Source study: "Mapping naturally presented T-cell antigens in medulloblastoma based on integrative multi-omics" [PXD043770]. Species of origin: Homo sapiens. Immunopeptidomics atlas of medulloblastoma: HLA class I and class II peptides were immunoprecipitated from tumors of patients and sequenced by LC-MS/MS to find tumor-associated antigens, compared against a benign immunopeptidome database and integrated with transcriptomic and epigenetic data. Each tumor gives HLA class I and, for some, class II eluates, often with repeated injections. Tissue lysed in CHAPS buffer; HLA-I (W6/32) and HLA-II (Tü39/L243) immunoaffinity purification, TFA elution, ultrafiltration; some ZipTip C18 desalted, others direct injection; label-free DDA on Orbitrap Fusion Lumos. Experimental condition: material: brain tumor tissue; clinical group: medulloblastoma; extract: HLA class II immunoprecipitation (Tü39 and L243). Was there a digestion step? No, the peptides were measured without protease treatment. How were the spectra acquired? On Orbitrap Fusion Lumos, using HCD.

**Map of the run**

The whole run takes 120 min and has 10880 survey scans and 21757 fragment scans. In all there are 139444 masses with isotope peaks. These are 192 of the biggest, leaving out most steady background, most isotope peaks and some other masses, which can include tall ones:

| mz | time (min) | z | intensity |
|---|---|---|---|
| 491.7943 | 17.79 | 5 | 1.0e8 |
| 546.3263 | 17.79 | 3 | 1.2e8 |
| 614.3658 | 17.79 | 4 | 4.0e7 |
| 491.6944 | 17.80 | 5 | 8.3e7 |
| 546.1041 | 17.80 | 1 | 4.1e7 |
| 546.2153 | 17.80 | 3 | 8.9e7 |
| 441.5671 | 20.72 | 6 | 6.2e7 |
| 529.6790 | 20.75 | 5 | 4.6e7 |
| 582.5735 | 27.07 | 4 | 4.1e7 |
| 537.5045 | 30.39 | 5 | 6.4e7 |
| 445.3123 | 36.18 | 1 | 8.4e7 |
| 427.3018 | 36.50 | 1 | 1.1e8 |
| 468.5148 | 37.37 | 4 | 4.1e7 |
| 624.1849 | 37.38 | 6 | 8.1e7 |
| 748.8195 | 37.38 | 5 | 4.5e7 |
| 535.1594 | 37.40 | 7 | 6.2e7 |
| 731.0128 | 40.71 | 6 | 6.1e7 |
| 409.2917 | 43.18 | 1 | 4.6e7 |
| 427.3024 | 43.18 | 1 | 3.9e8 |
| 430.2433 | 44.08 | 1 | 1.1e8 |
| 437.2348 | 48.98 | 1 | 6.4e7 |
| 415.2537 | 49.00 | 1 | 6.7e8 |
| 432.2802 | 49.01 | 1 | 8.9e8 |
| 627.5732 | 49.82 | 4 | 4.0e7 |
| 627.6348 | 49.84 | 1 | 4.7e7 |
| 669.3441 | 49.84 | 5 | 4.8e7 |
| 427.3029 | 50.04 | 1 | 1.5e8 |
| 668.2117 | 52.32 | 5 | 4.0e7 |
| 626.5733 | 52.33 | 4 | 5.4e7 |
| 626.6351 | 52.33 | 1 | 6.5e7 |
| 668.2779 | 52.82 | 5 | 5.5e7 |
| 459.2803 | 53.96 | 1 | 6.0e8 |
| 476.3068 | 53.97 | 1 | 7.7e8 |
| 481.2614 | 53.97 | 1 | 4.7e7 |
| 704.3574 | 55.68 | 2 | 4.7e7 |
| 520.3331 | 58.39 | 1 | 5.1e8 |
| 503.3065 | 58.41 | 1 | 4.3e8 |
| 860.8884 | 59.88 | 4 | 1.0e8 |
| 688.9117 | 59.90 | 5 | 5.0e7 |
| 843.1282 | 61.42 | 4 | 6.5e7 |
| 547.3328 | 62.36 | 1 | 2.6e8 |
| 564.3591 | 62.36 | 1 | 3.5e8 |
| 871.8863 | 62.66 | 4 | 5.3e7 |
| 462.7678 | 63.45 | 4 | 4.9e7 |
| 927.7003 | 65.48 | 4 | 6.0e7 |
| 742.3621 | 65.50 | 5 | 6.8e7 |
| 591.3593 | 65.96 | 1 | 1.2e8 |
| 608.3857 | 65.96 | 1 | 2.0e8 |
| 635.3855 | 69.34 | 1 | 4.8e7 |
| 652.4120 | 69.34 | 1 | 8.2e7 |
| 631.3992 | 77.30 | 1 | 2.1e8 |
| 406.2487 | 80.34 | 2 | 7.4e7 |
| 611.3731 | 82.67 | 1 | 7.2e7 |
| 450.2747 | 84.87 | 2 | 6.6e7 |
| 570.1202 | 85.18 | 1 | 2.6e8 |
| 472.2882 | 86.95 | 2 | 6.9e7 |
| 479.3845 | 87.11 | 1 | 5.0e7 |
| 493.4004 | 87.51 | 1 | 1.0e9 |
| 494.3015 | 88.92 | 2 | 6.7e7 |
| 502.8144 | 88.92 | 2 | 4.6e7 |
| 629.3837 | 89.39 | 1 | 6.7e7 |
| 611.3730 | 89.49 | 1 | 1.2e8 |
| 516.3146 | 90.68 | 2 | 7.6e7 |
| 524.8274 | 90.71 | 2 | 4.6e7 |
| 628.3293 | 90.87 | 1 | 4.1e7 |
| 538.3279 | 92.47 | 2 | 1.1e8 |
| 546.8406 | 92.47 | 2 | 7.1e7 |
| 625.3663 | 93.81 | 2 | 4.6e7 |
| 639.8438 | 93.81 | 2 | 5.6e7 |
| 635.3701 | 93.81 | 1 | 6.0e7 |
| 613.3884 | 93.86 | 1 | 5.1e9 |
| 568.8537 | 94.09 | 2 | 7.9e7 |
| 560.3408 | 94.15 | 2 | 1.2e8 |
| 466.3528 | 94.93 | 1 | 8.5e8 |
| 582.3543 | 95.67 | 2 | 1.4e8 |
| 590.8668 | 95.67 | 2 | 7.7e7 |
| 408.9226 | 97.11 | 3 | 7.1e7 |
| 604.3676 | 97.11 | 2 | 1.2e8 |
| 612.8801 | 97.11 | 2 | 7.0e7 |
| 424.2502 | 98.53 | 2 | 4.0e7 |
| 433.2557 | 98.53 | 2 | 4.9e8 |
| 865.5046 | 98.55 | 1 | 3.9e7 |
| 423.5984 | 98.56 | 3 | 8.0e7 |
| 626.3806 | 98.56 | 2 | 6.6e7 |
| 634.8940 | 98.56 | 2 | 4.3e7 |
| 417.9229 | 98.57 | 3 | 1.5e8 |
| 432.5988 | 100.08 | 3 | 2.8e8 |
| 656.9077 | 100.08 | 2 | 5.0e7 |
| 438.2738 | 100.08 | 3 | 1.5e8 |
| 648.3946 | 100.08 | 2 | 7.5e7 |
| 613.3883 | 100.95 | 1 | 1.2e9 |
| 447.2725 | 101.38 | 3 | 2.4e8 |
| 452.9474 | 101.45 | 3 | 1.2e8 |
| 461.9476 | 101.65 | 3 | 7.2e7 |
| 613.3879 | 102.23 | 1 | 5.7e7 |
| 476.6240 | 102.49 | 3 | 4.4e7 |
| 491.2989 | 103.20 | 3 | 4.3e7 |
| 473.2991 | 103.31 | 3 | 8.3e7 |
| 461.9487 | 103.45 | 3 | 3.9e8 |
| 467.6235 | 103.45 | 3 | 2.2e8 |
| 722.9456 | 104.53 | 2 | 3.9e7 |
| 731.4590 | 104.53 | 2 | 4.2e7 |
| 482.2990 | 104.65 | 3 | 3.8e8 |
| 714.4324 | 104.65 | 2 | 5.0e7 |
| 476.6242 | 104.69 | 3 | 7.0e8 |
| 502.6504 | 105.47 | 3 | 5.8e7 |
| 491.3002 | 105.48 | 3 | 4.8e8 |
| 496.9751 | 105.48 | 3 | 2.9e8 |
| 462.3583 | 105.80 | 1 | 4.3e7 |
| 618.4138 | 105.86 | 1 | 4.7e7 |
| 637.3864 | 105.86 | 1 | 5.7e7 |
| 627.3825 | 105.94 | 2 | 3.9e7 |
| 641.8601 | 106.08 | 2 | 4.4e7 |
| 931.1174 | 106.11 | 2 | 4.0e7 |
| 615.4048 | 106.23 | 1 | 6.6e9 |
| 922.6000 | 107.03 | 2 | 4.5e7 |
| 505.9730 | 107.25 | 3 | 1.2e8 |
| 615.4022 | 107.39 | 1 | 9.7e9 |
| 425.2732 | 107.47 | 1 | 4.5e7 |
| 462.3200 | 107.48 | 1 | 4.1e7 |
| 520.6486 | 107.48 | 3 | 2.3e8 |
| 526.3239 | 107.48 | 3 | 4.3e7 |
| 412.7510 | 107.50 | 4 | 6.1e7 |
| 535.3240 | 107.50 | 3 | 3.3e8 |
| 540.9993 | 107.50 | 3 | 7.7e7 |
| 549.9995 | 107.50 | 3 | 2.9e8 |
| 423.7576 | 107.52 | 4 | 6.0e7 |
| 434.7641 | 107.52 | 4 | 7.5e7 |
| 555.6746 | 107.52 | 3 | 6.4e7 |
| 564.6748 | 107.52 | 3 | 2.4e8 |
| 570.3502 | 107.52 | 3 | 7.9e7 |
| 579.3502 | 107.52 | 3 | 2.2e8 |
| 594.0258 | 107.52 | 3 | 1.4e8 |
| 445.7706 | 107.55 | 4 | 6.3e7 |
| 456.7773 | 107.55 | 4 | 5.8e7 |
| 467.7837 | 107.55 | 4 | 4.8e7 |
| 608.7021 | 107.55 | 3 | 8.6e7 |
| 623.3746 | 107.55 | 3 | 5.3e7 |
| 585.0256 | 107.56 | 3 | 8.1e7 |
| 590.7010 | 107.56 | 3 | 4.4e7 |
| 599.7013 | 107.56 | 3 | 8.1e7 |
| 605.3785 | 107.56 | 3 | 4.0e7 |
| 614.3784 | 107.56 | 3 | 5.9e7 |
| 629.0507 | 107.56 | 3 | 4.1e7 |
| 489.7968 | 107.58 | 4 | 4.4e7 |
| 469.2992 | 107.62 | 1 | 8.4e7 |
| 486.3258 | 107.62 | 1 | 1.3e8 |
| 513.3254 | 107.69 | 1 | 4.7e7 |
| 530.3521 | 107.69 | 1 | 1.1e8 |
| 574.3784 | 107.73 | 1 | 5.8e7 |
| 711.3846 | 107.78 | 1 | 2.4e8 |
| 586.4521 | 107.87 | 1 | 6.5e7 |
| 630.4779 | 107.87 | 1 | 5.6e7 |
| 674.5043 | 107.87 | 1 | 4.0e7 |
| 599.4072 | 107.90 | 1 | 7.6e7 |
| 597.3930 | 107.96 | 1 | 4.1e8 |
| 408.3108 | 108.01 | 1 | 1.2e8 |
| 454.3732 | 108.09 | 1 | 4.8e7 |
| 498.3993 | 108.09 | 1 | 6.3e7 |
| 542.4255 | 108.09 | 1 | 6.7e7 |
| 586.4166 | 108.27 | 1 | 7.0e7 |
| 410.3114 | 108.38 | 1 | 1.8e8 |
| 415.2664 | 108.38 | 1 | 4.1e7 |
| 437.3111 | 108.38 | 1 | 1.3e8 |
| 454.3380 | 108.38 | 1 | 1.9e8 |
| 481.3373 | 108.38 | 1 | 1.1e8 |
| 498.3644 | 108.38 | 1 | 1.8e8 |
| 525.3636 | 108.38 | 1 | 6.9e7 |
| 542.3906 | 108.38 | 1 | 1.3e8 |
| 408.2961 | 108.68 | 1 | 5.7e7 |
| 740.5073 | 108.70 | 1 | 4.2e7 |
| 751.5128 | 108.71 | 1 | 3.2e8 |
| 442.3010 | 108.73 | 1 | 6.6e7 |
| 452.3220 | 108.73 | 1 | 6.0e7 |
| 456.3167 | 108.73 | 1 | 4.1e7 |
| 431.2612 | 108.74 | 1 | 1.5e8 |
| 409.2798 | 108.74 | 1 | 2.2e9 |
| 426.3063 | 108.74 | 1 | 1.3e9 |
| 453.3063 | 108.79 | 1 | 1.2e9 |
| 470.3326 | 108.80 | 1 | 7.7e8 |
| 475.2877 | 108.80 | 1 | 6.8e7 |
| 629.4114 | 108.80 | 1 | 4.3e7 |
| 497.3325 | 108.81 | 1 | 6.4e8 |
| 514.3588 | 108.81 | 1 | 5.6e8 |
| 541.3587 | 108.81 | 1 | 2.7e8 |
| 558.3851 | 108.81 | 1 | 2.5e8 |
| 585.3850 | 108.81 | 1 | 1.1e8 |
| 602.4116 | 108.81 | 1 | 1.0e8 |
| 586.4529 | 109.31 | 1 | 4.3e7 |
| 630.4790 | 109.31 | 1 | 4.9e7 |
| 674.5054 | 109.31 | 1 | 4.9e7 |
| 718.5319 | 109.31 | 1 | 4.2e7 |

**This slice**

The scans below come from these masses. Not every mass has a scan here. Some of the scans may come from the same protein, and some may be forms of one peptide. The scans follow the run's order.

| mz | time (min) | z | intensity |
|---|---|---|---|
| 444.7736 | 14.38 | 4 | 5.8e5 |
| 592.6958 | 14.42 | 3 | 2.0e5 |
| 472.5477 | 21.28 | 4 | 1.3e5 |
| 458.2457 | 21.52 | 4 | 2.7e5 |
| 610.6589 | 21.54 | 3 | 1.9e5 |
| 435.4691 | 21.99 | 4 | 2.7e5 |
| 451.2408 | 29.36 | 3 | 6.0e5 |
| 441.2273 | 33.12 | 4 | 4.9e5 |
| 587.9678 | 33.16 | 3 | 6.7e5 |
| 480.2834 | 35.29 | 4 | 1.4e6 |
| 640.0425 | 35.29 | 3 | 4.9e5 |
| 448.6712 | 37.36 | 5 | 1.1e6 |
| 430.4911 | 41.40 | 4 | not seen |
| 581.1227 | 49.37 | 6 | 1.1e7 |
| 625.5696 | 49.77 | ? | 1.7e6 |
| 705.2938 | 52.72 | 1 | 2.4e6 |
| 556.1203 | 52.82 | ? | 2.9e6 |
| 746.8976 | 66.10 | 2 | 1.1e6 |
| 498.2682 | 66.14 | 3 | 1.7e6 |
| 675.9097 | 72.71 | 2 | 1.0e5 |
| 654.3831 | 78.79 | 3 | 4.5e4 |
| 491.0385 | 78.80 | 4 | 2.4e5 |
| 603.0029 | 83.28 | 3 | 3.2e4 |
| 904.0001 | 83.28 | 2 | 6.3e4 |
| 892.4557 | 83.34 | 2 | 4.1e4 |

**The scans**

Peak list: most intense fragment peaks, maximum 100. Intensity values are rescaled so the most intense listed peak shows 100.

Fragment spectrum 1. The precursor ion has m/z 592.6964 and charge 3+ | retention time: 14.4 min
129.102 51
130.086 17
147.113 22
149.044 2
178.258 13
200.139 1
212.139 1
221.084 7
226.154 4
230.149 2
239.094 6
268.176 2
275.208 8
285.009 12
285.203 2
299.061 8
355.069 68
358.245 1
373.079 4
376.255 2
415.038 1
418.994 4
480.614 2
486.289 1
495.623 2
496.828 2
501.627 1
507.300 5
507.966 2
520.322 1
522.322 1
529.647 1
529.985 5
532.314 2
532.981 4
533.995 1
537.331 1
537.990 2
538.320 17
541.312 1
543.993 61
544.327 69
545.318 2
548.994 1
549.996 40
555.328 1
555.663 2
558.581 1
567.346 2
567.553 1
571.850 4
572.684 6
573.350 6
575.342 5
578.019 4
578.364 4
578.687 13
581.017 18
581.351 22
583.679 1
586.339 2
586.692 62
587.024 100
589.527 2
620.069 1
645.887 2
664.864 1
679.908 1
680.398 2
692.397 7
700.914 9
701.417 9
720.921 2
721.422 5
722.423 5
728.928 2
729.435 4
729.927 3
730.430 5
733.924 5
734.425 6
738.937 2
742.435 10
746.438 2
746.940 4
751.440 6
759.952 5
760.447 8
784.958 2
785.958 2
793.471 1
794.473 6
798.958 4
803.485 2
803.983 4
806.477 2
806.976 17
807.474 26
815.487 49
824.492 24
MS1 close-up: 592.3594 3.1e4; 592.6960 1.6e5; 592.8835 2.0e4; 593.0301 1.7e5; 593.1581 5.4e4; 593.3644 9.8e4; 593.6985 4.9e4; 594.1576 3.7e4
Ranking:
1. KRRWMVRKMKTKK [99%]
Fragment matches:
* 147.113 = y1
* 275.208 = y2
* 376.255 = y3
* 746.438 = y11++
* 824.492 = y12++
* 549.996 = y12+++
* 285.203 = b2
* 507.300 = b7++
* 700.914 = b10++
* 751.440 = b11++
* 815.487 = b12++
* 129.102 = y1-H2O
* 130.086 = y1-NH3
* 358.245 = y3-H2O
* 268.176 = b2-NH3
* 692.397 = b10-NH3++
* 742.435 = b11-H2O++
* 806.477 = b12-H2O++
* 806.976 = b12-NH3++
* 586.692 = prec-H2O+++
* 587.024 = prec-NH3+++
* 701.417 = b10++ isotope
* 807.474 = b12-NH3++ isotope

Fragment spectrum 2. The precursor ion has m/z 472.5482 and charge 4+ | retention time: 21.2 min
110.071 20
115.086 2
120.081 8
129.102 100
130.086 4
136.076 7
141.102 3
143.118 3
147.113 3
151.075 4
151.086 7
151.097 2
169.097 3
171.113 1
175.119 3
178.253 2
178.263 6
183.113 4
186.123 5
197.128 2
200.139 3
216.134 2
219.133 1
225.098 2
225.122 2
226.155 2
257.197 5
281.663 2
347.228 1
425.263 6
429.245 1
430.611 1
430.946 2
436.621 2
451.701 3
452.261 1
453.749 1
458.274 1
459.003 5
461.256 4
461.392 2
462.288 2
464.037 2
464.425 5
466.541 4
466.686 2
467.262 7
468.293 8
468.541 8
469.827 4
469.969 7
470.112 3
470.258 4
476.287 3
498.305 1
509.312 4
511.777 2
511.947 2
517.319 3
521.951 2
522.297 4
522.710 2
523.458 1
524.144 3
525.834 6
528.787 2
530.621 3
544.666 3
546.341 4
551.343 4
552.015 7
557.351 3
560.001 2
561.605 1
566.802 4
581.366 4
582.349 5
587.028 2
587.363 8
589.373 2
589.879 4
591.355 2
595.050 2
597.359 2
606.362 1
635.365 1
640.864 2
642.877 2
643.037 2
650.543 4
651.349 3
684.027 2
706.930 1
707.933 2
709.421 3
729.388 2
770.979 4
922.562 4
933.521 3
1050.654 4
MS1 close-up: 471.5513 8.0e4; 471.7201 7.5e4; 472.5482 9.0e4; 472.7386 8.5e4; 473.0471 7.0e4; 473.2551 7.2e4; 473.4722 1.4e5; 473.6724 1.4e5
Ranking:
1. KKKKRFSFKKSFKLS [90%]
Fragment matches:
* 219.133 = y2
* 347.228 = y3
* 709.421 = y6
* 587.028 = y14+++
* 257.197 = b2
* 129.102 = b2++
* 1050.654 = b8
* 525.834 = b8++
* 589.879 = b9++
* 770.979 = b12++
* 476.287 = y4-H2O
* 517.319 = b8-NH3++
* 581.366 = b9-NH3++
* 468.293 = prec-NH3++++
* 120.081 = imm(F)
* 468.541 = prec-NH3++++ isotope

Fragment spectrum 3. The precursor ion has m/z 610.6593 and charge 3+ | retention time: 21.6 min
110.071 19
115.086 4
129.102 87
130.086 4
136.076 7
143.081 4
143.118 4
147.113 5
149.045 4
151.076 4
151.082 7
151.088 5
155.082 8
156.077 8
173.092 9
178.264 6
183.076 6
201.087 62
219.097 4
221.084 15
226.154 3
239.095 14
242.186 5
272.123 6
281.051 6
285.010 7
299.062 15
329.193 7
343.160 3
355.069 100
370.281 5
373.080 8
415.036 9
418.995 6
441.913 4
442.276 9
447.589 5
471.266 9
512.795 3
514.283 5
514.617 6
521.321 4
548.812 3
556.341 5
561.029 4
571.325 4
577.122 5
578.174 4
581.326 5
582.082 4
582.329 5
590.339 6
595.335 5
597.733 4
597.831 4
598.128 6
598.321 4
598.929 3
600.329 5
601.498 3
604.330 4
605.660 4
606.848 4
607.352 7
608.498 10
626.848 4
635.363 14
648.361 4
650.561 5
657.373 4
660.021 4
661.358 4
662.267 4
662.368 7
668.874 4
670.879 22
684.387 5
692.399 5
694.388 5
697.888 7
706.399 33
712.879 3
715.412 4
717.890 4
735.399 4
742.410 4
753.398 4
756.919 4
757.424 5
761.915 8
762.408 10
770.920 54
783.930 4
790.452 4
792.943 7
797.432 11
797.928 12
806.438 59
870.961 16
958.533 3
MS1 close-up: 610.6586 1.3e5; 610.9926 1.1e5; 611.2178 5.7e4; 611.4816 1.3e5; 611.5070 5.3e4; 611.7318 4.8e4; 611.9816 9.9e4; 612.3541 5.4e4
Ranking:
1. KLKGEKKDDVQAAEAEA [99%]
Fragment matches:
* 219.097 = y2
* 242.186 = b2
* 370.281 = b3
* 556.341 = b5
* 635.363 = b11++
* 670.879 = b12++
* 706.399 = b13++
* 770.920 = b14++
* 806.438 = b15++
* 870.961 = b16++
* 201.087 = y2-H2O
* 272.123 = y3-H2O
* 512.795 = b9-H2O++
* 626.848 = b11-NH3++
* 662.368 = b12-NH3++
* 697.888 = b13-NH3++
* 761.915 = b14-H2O++
* 762.408 = b14-NH3++
* 797.432 = b15-H2O++
* 797.928 = b15-NH3++
* 343.160 = int DVQ

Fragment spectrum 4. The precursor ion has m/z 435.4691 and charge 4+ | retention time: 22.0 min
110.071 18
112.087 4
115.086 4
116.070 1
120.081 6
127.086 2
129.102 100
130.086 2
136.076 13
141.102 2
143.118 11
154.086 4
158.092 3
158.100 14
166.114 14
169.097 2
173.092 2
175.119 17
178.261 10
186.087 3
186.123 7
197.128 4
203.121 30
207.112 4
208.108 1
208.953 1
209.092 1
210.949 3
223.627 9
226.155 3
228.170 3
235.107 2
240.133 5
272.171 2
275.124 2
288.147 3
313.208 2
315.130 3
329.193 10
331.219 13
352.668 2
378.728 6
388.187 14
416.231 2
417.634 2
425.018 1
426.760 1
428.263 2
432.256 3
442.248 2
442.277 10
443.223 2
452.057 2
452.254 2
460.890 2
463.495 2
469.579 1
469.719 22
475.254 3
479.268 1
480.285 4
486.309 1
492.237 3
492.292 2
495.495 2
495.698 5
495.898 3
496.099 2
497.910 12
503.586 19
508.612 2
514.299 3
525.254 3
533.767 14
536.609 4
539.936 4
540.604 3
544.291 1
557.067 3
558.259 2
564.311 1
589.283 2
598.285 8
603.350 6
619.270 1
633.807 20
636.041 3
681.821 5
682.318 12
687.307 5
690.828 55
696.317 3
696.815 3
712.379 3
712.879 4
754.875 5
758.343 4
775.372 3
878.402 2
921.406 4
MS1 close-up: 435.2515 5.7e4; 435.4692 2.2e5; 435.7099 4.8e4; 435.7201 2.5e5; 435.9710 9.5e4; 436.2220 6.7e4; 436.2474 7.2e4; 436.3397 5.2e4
Ranking:
1. MVKNAEKYAEEDRR [99%]
Fragment matches:
* 175.119 = y1
* 331.219 = y2
* 166.114 = y2++
* 223.627 = y3++
* 288.147 = y4++
* 352.668 = y5++
* 775.372 = y6
* 388.187 = y6++
* 469.719 = y7++
* 533.767 = y8++
* 598.285 = y9++
* 633.807 = y10++
* 690.828 = y11++
* 460.890 = y11+++
* 754.875 = y12++
* 503.586 = y12+++
* 536.609 = y13+++
* 544.291 = b5
* 158.092 = y1-NH3
* 313.208 = y2-H2O
* 558.259 = y4-NH3
* 687.307 = y5-NH3
* 758.343 = y6-NH3
* 921.406 = y7-NH3
* 525.254 = y8-NH3++
* 589.283 = y9-H2O++
* 681.821 = y11-H2O++
* 682.318 = y11-NH3++
* 696.317 = b12-NH3++
* 203.121 = a2
* 186.087 = int NA
* 207.112 = int YA-CO
* 228.170 = int VK
* 235.107 = int YA
* 315.130 = int NAE
* 443.223 = int KNAE
* 112.087 = imm(R-NH3)
* 136.076 = imm(Y)
* 696.815 = b12-NH3++ isotope

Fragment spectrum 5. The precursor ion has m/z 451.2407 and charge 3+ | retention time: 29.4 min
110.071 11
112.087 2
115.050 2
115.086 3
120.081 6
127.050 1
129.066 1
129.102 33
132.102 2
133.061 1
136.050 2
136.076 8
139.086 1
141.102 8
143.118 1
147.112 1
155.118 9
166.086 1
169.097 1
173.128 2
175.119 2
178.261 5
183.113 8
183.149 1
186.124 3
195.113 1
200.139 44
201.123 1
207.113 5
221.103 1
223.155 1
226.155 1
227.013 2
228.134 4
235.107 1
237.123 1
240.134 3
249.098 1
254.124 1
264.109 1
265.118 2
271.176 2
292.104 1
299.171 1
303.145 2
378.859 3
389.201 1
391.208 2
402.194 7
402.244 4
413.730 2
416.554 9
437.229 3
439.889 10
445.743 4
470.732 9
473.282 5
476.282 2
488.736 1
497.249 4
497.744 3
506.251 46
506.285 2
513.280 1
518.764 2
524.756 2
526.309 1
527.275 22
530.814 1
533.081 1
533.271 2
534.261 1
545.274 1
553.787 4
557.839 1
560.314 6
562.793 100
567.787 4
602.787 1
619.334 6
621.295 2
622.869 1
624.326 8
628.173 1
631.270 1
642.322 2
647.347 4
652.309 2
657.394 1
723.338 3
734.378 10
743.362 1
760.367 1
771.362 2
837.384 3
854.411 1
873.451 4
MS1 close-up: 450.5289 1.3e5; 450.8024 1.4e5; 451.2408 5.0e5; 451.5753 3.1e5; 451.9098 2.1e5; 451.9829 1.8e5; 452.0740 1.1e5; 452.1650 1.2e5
Ranking:
1. NIAYRSSSANRL [99%]
Fragment matches:
* 132.102 = y1
* 402.244 = y3
* 473.282 = y4
* 560.314 = y5
* 647.347 = y6
* 734.378 = y7
* 445.743 = y8++
* 527.275 = y9++
* 562.793 = y10++
* 619.334 = y11++
* 228.134 = b2
* 299.171 = b3
* 873.451 = y8-NH3
* 437.229 = y8-NH3++
* 518.764 = y9-NH3++
* 553.787 = y10-H2O++
* 200.139 = a2
* 271.176 = a3
* 207.113 = int AY-CO
* 235.107 = int AY
* 391.208 = int AYR
* 112.087 = imm(R-NH3)
* 136.076 = imm(Y)

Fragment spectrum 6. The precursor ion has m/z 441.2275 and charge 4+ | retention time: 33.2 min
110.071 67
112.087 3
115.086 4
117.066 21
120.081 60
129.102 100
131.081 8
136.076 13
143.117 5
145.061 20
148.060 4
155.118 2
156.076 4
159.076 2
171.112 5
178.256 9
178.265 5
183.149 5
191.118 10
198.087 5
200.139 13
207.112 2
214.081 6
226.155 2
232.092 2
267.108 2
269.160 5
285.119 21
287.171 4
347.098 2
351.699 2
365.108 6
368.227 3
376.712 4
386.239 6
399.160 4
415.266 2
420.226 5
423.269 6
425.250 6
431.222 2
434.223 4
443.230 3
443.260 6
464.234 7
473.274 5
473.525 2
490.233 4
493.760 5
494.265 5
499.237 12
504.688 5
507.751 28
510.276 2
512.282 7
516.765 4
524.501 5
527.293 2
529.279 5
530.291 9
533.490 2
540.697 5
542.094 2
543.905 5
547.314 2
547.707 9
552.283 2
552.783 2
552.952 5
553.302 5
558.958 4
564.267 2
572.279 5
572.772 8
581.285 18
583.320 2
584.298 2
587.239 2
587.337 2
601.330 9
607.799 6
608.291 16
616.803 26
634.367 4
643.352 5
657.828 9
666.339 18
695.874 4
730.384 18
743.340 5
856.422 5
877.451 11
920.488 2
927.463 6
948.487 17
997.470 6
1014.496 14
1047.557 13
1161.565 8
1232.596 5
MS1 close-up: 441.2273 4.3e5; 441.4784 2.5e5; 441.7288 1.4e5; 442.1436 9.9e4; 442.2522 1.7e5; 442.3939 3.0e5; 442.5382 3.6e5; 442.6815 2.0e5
Ranking:
1. SGSAKVAFSAIRSTNHE [99%]
Fragment matches:
* 148.060 = y1
* 285.119 = y2
* 399.160 = y3
* 587.239 = y5
* 743.340 = y6
* 856.422 = y7
* 927.463 = y8
* 464.234 = y8++
* 1014.496 = y9
* 507.751 = y9++
* 1161.565 = y10
* 581.285 = y10++
* 1232.596 = y11
* 616.803 = y11++
* 666.339 = y12++
* 730.384 = y13++
* 558.958 = y16+++
* 145.061 = b2
* 232.092 = b3
* 431.222 = b5
* 530.291 = b6
* 601.330 = b7
* 510.276 = b11++
* 267.108 = y2-H2O
* 997.470 = y9-NH3
* 499.237 = y9-NH3++
* 572.279 = y10-H2O++
* 572.772 = y10-NH3++
* 607.799 = y11-H2O++
* 608.291 = y11-NH3++
* 657.828 = y12-NH3++
* 214.081 = b3-H2O
* 207.112 = b5-H2O++
* 512.282 = b6-H2O
* 583.320 = b7-H2O
* 584.298 = b7-NH3
* 117.066 = a2
* 131.081 = int SA-CO
* 143.117 = int VA-CO
* 159.076 = int SA
* 171.112 = int VA
* 200.139 = int AK
* 269.160 = int SAK-H2O
* 287.171 = int SAK
* 386.239 = int SAKV
* 110.071 = imm(H)
* 112.087 = imm(R-NH3)
* 120.081 = imm(F)

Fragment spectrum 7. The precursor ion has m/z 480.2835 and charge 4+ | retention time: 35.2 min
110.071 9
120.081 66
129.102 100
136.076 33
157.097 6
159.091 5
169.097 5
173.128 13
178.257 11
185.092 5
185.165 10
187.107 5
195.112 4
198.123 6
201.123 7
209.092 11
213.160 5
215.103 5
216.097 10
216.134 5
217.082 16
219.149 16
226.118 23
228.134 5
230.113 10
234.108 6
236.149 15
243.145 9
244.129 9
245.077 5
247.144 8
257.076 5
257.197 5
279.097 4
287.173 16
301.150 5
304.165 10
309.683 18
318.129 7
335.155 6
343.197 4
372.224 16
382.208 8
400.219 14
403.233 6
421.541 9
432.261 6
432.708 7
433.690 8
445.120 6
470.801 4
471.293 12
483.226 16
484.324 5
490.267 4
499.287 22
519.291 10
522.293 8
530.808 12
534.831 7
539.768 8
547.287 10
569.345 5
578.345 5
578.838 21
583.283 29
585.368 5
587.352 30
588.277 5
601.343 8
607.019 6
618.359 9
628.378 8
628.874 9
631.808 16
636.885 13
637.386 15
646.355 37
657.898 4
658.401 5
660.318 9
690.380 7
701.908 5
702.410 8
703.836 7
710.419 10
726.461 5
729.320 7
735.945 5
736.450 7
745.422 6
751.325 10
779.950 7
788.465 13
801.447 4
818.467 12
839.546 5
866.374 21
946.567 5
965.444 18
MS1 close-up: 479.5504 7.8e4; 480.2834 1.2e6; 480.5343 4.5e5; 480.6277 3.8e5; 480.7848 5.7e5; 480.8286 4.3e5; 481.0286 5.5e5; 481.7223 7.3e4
Ranking:
1. VDKGVFVLNKKNKLTQS [99%]
Fragment matches:
* 234.108 = y2
* 335.155 = y3
* 690.380 = y6
* 818.467 = y7
* 946.567 = y8
* 530.808 = y9++
* 587.352 = y10++
* 636.885 = y11++
* 710.419 = y12++
* 788.465 = y14++
* 607.019 = y16+++
* 215.103 = b2
* 343.197 = b3
* 400.219 = b4
* 499.287 = b5
* 646.355 = b6
* 745.422 = b7
* 735.945 = b13++
* 216.097 = y2-H2O
* 217.082 = y2-NH3
* 318.129 = y3-NH3
* 801.447 = y7-NH3
* 522.293 = y9-NH3++
* 578.345 = y10-H2O++
* 578.838 = y10-NH3++
* 628.378 = y11-NH3++
* 701.908 = y12-NH3++
* 779.950 = y14-NH3++
* 382.208 = b4-H2O
* 187.107 = a2
* 372.224 = a4
* 471.293 = a5
* 618.359 = a6
* 301.150 = int DKG
* 304.165 = int GVF
* 403.233 = int GVFV
* 432.261 = int KGVF
* 484.324 = int LNKK
* 120.081 = imm(F)
* 628.874 = y11-NH3++ isotope
* 637.386 = y11++ isotope
* 702.410 = y12-NH3++ isotope
* 736.450 = b13++ isotope

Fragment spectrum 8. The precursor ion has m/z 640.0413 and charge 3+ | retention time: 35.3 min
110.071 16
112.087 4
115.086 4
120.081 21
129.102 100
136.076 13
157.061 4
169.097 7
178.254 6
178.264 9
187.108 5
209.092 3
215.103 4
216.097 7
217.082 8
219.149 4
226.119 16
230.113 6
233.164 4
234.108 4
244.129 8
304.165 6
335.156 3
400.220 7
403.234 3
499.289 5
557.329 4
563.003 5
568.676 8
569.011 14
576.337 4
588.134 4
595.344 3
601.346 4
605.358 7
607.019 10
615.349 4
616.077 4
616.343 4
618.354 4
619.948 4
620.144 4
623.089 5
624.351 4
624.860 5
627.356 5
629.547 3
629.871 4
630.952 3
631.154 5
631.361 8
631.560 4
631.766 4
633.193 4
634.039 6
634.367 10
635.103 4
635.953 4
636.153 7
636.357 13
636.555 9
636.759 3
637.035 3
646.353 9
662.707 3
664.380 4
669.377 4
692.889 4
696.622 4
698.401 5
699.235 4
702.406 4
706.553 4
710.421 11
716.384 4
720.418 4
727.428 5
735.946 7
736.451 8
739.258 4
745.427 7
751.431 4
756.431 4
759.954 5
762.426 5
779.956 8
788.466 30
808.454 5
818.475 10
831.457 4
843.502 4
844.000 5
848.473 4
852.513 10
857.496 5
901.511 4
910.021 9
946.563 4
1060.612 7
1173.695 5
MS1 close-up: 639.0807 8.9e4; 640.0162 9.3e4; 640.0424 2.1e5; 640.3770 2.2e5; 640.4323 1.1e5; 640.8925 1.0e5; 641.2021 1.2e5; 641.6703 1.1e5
The same neutral mass as scan 7, at another charge and at about the same time. Recurring here: that scan's b13++, y2, y3, y7, y8, y12++, y14++ and y16+++.
Ranking:
1. VDKGVFVLNKKNKLTQS [99%]
Fragment matches:
* 234.108 = y2
* 335.156 = y3
* 576.337 = y5
* 818.475 = y7
* 946.563 = y8
* 1060.612 = y9
* 1173.695 = y10
* 710.421 = y12++
* 759.954 = y13++
* 788.466 = y14++
* 852.513 = y15++
* 568.676 = y15+++
* 910.021 = y16++
* 607.019 = y16+++
* 215.103 = b2
* 400.220 = b4
* 499.289 = b5
* 646.353 = b6
* 745.427 = b7
* 735.946 = b13++
* 216.097 = y2-H2O
* 217.082 = y2-NH3
* 779.956 = y14-NH3++
* 843.502 = y15-H2O++
* 844.000 = y15-NH3++
* 901.511 = y16-NH3++
* 187.108 = a2
* 634.039 = prec-H2O+++
* 634.367 = prec-NH3+++
* 304.165 = int GVF
* 403.234 = int GVFV
* 120.081 = imm(F)
* 569.011 = y15+++ isotope
* 736.451 = b13++ isotope

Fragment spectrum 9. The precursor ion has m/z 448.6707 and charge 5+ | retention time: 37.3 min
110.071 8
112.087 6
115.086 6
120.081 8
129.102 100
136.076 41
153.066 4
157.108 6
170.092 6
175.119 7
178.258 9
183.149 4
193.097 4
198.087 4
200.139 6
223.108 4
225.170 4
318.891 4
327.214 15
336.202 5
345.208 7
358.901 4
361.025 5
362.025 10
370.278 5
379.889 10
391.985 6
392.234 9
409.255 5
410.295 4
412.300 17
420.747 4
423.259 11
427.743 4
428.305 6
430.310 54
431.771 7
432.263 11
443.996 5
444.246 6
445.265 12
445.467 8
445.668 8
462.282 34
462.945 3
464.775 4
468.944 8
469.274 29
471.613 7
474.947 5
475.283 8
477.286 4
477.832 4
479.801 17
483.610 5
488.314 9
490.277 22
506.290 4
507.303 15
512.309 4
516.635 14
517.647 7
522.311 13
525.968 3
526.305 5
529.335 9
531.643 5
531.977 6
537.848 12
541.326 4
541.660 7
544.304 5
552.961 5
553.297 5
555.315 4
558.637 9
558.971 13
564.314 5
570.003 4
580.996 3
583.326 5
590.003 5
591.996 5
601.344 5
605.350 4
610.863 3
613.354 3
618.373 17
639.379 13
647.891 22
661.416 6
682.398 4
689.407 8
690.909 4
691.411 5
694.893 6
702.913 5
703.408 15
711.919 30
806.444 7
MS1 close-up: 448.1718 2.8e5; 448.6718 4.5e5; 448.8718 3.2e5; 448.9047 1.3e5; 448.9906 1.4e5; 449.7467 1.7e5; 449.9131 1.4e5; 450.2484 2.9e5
Ranking:
1. RLGYKAKQGYVIYRIRVR [99%]
Fragment matches:
* 175.119 = y1
* 431.771 = y6++
* 488.314 = y7++
* 537.848 = y8++
* 358.901 = y8+++
* 647.891 = y10++
* 432.263 = y10+++
* 711.919 = y11++
* 474.947 = y11+++
* 517.647 = y12+++
* 541.326 = y13+++
* 327.214 = b3
* 490.277 = b4
* 618.373 = b5
* 689.407 = b6
* 345.208 = b6++
* 409.255 = b7++
* 583.326 = b10++
* 157.108 = y1-H2O
* 423.259 = y6-NH3++
* 479.801 = y7-NH3++
* 529.335 = y8-NH3++
* 610.863 = y9-NH3++
* 639.379 = y10-NH3++
* 703.408 = y11-NH3++
* 601.344 = b5-NH3
* 336.202 = b6-H2O++
* 464.775 = b8-NH3++
* 462.282 = a4
* 661.416 = a6
* 445.265 = prec-NH3^5
* 112.087 = imm(R-NH3)
* 136.076 = imm(Y)
* 445.467 = prec-NH3^5 isotope
* 445.668 = prec-NH3^5 2nd isotope
* 475.283 = y11+++ isotope
* 541.660 = y13+++ isotope

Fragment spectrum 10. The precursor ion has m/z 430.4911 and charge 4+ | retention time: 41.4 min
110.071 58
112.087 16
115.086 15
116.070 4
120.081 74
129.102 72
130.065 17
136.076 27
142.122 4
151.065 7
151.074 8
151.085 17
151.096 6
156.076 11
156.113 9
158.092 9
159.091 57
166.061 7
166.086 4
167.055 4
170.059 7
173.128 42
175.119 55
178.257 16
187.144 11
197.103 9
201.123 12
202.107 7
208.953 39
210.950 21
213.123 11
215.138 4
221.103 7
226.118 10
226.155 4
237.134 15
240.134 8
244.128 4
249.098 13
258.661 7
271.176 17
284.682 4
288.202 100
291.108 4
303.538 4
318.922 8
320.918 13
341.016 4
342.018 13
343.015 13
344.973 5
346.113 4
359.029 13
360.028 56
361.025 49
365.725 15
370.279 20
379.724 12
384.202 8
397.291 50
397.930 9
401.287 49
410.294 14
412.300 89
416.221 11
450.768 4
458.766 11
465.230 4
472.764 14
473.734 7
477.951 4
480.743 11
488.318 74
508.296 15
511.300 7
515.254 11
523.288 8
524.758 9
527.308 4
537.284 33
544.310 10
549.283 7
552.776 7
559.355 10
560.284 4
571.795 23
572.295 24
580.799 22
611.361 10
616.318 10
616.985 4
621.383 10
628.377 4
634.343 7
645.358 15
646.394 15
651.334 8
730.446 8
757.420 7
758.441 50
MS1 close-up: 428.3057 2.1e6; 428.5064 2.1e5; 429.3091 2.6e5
Ranking:
1. ITHRIHWESASLLR [99%]
Fragment matches:
* 175.119 = y1
* 288.202 = y2
* 401.287 = y3
* 488.318 = y4
* 559.355 = y5
* 215.138 = b2
* 508.296 = b4
* 621.383 = b5
* 758.441 = b6
* 379.724 = b6++
* 472.764 = b7++
* 537.284 = b8++
* 580.799 = b9++
* 616.318 = b10++
* 158.092 = y1-NH3
* 271.176 = y2-NH3
* 628.377 = y6-H2O
* 757.420 = y7-H2O
* 571.795 = b9-H2O++
* 187.144 = a2
* 730.446 = a6
* 544.310 = int HRIH
* 110.071 = imm(H)
* 112.087 = imm(R-NH3)
* 159.091 = imm(W)
* 572.295 = b9-H2O++ isotope

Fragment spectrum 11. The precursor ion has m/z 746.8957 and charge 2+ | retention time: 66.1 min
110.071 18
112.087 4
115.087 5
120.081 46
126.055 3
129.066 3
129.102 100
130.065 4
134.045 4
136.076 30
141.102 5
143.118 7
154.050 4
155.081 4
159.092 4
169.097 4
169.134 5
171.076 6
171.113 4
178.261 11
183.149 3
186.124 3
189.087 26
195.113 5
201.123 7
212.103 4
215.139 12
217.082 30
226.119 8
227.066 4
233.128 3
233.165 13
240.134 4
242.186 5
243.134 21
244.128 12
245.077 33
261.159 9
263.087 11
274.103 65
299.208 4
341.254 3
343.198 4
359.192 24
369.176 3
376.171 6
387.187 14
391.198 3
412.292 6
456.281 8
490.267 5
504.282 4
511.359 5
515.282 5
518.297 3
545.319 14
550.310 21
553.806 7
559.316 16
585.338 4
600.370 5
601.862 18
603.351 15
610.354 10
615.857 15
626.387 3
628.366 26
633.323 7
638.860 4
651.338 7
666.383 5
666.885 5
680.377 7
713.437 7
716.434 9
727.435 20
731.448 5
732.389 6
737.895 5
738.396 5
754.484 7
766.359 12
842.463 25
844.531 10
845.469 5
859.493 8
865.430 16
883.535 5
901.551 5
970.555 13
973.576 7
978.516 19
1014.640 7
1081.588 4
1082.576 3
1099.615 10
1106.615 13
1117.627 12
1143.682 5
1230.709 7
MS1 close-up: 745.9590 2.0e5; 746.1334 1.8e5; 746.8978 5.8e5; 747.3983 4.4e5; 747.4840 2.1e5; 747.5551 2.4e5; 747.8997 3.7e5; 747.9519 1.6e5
Ranking:
1. SEGLKLVDKFLED [99%]
Fragment matches:
* 134.045 = y1
* 263.087 = y2
* 376.171 = y3
* 651.338 = y5
* 766.359 = y6
* 865.430 = y7
* 978.516 = y8
* 1106.615 = y9
* 553.806 = y9++
* 610.354 = y10++
* 638.860 = y11++
* 217.082 = b2
* 274.103 = b3
* 387.187 = b4
* 515.282 = b5
* 628.366 = b6
* 727.435 = b7
* 842.463 = b8
* 970.555 = b9
* 1117.627 = b10
* 559.316 = b10++
* 1230.709 = b11
* 615.857 = b11++
* 680.377 = b12++
* 245.077 = y2-H2O
* 633.323 = y5-H2O
* 369.176 = b4-H2O
* 1099.615 = b10-H2O
* 550.310 = b10-H2O++
* 189.087 = a2
* 359.192 = a4
* 600.370 = a6
* 737.895 = prec-H2O++
* 143.118 = int GL-CO
* 171.113 = int GL
* 215.139 = int LE-CO
* 233.165 = int FL-CO
* 242.186 = int LK
* 243.134 = int LE
* 244.128 = int DK
* 261.159 = int FL
* 299.208 = int GLK
* 341.254 = int KLV
* 343.198 = int VDK
* 391.198 = int DKF
* 412.292 = int GLKL
* 456.281 = int KLVD
* 490.267 = int VDKF
* 504.282 = int DKFL
* 518.297 = int KFLE
* 120.081 = imm(F)
* 738.396 = prec-H2O++ isotope

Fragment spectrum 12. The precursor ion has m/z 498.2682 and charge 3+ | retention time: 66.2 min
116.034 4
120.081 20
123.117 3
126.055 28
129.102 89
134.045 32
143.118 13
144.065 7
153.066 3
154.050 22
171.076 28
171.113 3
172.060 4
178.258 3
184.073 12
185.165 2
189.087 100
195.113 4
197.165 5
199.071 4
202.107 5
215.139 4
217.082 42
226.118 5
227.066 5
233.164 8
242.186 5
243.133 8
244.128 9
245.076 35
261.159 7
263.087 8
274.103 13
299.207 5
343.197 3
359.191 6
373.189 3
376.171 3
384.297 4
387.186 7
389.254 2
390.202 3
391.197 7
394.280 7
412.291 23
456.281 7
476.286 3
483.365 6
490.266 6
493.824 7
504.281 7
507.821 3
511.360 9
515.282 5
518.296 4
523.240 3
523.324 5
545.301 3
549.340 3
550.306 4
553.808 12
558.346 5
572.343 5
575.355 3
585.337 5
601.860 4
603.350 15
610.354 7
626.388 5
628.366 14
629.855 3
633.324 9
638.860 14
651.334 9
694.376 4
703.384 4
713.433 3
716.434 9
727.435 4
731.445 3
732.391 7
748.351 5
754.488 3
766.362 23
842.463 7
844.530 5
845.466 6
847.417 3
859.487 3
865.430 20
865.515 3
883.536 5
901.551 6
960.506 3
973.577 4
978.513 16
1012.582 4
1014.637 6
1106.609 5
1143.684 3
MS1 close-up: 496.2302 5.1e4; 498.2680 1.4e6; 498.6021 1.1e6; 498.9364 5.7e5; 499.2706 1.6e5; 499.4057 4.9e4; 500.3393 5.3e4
Same neutral mass as scan 11, in a different charge state and at about the same time. The peaks in common include that scan's y5, y6, y7, y8, y9, y9++, y10++ and y11++.
Ranking:
1. SEGLKLVDKFLED [99%]
Fragment matches:
* 134.045 = y1
* 263.087 = y2
* 376.171 = y3
* 523.240 = y4
* 651.334 = y5
* 766.362 = y6
* 865.430 = y7
* 978.513 = y8
* 1106.609 = y9
* 553.808 = y9++
* 610.354 = y10++
* 638.860 = y11++
* 703.384 = y12++
* 217.082 = b2
* 274.103 = b3
* 387.186 = b4
* 515.282 = b5
* 628.366 = b6
* 727.435 = b7
* 842.463 = b8
* 116.034 = y1-H2O
* 245.076 = y2-H2O
* 633.324 = y5-H2O
* 748.351 = y6-H2O
* 847.417 = y7-H2O
* 960.506 = y8-H2O
* 629.855 = y11-H2O++
* 694.376 = y12-H2O++
* 199.071 = b2-H2O
* 550.306 = b10-H2O++
* 189.087 = a2
* 359.191 = a4
* 143.118 = int GL-CO
* 171.113 = int GL
* 215.139 = int LE-CO
* 233.164 = int FL-CO
* 242.186 = int LK
* 243.133 = int LE
* 244.128 = int DK
* 261.159 = int FL
* 299.207 = int GLK
* 343.197 = int VDK
* 389.254 = int KFL
* 390.202 = int FLE
* 391.197 = int DKF
* 412.291 = int GLKL
* 456.281 = int KLVD
* 490.266 = int VDKF
* 504.281 = int DKFL
* 518.296 = int KFLE
* 120.081 = imm(F)

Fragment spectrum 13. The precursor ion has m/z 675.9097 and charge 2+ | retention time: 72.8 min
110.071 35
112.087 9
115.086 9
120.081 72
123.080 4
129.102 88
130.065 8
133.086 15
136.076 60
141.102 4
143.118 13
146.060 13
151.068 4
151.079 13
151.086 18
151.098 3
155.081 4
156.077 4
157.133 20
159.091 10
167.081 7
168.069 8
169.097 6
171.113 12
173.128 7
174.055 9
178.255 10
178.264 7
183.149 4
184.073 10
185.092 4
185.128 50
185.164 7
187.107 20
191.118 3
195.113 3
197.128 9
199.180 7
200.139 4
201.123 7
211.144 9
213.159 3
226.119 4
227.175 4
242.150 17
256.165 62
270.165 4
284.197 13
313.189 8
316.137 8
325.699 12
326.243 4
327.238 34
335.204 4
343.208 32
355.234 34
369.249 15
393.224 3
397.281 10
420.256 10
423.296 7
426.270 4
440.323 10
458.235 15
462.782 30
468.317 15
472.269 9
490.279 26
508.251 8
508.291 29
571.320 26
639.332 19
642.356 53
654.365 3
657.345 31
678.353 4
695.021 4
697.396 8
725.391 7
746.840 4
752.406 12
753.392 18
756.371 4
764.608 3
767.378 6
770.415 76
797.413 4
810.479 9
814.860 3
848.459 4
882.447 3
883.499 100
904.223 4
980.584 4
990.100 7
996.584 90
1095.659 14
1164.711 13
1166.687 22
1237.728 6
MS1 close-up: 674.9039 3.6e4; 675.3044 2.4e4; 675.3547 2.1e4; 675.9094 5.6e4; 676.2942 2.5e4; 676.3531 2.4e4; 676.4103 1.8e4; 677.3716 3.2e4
Ranking:
1. LAAVLLQALDRPA [99%]
Fragment matches:
* 187.107 = y2
* 343.208 = y3
* 458.235 = y4
* 571.320 = y5
* 642.356 = y6
* 770.415 = y7
* 883.499 = y8
* 996.584 = y9
* 1095.659 = y10
* 1166.687 = y11
* 1237.728 = y12
* 185.128 = b2
* 256.165 = b3
* 355.234 = b4
* 468.317 = b5
* 1164.711 = b11
* 169.097 = y2-H2O
* 752.406 = y7-H2O
* 753.392 = y7-NH3
* 490.279 = y9-NH3++
* 157.133 = a2
* 327.238 = a4
* 440.323 = a5
* 143.118 = int AV-CO
* 171.113 = int AV
* 185.164 = int VL-CO
* 199.180 = int LL-CO
* 213.159 = int VL
* 227.175 = int LL
* 242.150 = int LQ
* 284.197 = int AVL
* 313.189 = int LQA
* 326.243 = int VLL
* 397.281 = int AVLL
* 426.270 = int LLQA
* 112.087 = imm(R-NH3)

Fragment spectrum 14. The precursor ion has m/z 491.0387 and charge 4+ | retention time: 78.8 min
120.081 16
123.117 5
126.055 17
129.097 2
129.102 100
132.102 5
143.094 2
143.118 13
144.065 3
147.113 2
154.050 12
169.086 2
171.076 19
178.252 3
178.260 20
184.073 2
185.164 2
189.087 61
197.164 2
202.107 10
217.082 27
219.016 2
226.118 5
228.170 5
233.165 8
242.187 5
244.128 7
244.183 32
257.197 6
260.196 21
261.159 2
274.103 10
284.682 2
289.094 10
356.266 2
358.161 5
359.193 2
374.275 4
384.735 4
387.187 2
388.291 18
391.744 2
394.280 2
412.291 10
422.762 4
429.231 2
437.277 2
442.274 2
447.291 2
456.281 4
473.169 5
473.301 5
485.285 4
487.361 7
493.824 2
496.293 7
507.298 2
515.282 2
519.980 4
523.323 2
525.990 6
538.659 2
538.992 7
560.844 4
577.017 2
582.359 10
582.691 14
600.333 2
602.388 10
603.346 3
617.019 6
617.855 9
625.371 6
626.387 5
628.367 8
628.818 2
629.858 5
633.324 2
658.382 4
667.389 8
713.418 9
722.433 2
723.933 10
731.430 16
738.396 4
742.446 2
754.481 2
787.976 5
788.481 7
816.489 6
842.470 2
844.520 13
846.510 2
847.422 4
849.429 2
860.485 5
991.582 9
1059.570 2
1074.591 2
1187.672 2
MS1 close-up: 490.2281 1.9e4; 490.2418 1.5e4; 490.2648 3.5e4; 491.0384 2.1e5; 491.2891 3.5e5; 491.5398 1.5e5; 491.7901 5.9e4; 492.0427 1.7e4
Relative to scan 12, the neutral mass is about 468.34 Da heavier. The peaks in common include that scan's b2, b3, b4, b5, b6 and b8. Shifted by that mass, divided by the ion's charge: that scan's y1 to 602.388 (y5 here), y2 to 731.430 (y6 here), y3 to 844.520 (y7 here), y4 to 991.582 (y8 here), y9++ to 787.976 (y13++ here).
Ranking:
1. SEGLKLVDKFLEDVKKL [99%]
Fragment matches:
* 132.102 = y1
* 260.196 = y2
* 388.291 = y3
* 487.361 = y4
* 244.183 = y4++
* 602.388 = y5
* 731.430 = y6
* 844.520 = y7
* 422.762 = y7++
* 991.582 = y8
* 496.293 = y8++
* 617.855 = y10++
* 667.389 = y11++
* 723.933 = y12++
* 787.976 = y13++
* 582.359 = y15+++
* 625.371 = y16+++
* 217.082 = b2
* 274.103 = b3
* 387.187 = b4
* 515.282 = b5
* 628.367 = b6
* 842.470 = b8
* 242.187 = y2-H2O
* 713.418 = y6-H2O
* 658.382 = y11-H2O++
* 189.087 = a2
* 359.193 = a4
* 228.170 = int VK
* 233.165 = int FL-CO
* 244.128 = int DK
* 257.197 = int KK
* 261.159 = int FL
* 356.266 = int VKK
* 358.161 = int LED
* 412.291 = int GLKL
* 456.281 = int KLVD
* 120.081 = imm(F)
* 582.691 = y15+++ isotope
* 788.481 = y13++ isotope

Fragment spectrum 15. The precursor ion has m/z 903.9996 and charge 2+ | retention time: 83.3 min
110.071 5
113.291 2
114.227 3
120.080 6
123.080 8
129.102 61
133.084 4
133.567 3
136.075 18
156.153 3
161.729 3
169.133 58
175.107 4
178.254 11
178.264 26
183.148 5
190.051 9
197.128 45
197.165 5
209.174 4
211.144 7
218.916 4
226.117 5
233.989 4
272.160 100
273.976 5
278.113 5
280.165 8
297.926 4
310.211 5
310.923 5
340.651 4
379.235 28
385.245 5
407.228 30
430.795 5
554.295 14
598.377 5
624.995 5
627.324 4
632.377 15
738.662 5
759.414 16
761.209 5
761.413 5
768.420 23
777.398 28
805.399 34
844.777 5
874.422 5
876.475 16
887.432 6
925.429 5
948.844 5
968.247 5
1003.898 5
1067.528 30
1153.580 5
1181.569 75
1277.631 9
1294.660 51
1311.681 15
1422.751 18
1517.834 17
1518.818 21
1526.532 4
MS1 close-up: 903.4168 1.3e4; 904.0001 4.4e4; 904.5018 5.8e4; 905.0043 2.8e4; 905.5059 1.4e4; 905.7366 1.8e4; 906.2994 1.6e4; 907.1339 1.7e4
Ranking:
1. [-17.0265]-QPVVFNHVYNIKLPVG [99%]
Fragment matches:
* 175.107 = y2
* 272.160 = y3
* 385.245 = y4
* 407.228 = b4
* 554.295 = b5
* 805.399 = b7
* 1067.528 = b9
* 1181.569 = b10
* 1294.660 = b11
* 1422.751 = b12
* 768.420 = b13++
* 887.432 = b8-NH3
* 1277.631 = b11-NH3
* 1517.834 = b13-H2O
* 1518.818 = b13-NH3
* 759.414 = b13-H2O++
* 280.165 = a3
* 379.235 = a4
* 777.398 = a7
* 1153.580 = a10
* 169.133 = int PV-CO
* 183.148 = int LP-CO
* 197.128 = int PV
* 211.144 = int LP
* 278.113 = int YN
* 310.211 = int LPV
* 110.071 = imm(H)
* 120.080 = imm(F)
* 136.075 = imm(Y)

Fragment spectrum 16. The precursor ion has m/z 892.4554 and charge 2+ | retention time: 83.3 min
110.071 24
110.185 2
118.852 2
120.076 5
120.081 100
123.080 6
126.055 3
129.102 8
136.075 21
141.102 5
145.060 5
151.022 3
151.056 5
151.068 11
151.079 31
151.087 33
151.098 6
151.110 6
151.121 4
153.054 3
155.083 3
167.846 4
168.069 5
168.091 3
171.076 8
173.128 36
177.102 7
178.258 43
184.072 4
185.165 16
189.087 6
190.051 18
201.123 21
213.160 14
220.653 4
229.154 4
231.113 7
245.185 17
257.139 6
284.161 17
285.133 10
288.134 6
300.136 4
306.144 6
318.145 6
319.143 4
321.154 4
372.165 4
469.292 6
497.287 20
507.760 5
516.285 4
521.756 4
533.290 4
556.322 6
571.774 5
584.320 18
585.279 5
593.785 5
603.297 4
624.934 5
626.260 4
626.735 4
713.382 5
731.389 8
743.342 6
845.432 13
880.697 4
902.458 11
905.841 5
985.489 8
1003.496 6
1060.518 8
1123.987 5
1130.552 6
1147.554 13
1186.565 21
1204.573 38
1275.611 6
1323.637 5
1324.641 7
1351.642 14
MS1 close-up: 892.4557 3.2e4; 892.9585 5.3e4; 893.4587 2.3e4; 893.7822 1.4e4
Ranking:
1. LVFHSFGGGTGSGFTSLL [99%]
Fragment matches:
* 245.185 = y2
* 213.160 = b2
* 497.287 = b4
* 584.320 = b5
* 731.389 = b6
* 845.432 = b8
* 902.458 = b9
* 1003.496 = b10
* 1060.518 = b11
* 1147.554 = b12
* 1204.573 = b13
* 1351.642 = b14
* 713.382 = b6-H2O
* 985.489 = b10-H2O
* 521.756 = b11-H2O++
* 1186.565 = b13-H2O
* 593.785 = b13-H2O++
* 185.165 = a2
* 469.292 = a4
* 556.322 = a5
* 145.060 = int GS
* 171.076 = int TS-H2O
* 173.128 = int SL-CO
* 189.087 = int TS
* 201.123 = int SL
* 257.139 = int FH-CO
* 285.133 = int FH
* 288.134 = int GFT-H2O
* 306.144 = int GFT
* 319.143 = int FGGG
* 372.165 = int FHS
* 110.071 = imm(H)
* 120.081 = imm(F)

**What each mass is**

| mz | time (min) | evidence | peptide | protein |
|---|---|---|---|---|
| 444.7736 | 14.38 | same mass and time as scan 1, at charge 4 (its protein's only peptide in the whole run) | KRRWMVRKMKTKK | NOL7 (rests on one peptide) |
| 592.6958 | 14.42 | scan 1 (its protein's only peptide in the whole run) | KRRWMVRKMKTKK | NOL7 (rests on one peptide) |
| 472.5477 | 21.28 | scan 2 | KKKKRFSFKKSFKLS | MARCKS |
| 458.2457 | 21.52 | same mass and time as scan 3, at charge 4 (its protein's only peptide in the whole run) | KLKGEKKDDVQAAEAEA | GAP43 (rests on one peptide) |
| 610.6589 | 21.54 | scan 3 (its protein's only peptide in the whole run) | KLKGEKKDDVQAAEAEA | GAP43 (rests on one peptide) |
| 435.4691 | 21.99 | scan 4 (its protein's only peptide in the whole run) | MVKNAEKYAEEDRR | HSPA9 (rests on one peptide) |
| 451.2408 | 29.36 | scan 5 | NIAYRSSSANRL | CRTAC1 |
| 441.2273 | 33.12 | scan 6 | SGSAKVAFSAIRSTNHE | CBLN1 |
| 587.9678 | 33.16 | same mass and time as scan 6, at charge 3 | SGSAKVAFSAIRSTNHE | CBLN1 |
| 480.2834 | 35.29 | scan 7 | VDKGVFVLNKKNKLTQS | C3 |
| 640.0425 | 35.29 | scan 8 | VDKGVFVLNKKNKLTQS | C3 |
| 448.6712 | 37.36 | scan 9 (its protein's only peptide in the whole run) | RLGYKAKQGYVIYRIRVR | RPL15 (rests on one peptide) |
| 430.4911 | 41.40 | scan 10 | ITHRIHWESASLLR | C3 |
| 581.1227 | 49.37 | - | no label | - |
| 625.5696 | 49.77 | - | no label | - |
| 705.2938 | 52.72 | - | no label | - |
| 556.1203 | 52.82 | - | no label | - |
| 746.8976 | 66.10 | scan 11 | SEGLKLVDKFLED | SERPINA1 |
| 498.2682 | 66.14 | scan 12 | SEGLKLVDKFLED | SERPINA1 |
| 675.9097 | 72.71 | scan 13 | LAAVLLQALDRPA | VGF |
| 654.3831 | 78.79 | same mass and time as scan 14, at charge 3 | SEGLKLVDKFLEDVKKL | SERPINA1 |
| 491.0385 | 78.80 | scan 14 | SEGLKLVDKFLEDVKKL | SERPINA1 |
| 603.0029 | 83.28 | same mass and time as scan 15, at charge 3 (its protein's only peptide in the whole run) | [-17.0265]-QPVVFNHVYNIKLPVG | TNC (rests on one peptide) |
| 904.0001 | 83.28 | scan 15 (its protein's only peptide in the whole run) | [-17.0265]-QPVVFNHVYNIKLPVG | TNC (rests on one peptide) |
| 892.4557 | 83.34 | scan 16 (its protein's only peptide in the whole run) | LVFHSFGGGTGSGFTSLL | TUBA1A (or a close relative) (rests on one peptide) |

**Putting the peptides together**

- Scans 7, 8 and 10: 2 peptides of Complement C3 (C3, P01024). These scans cover residues 598-614 and 1307-1320 of its 1663 residues.
- Scans 11, 12 and 14: 2 peptides of Alpha-1-antitrypsin (SERPINA1, P01009). These scans cover residues 145-161 of its 418 residues.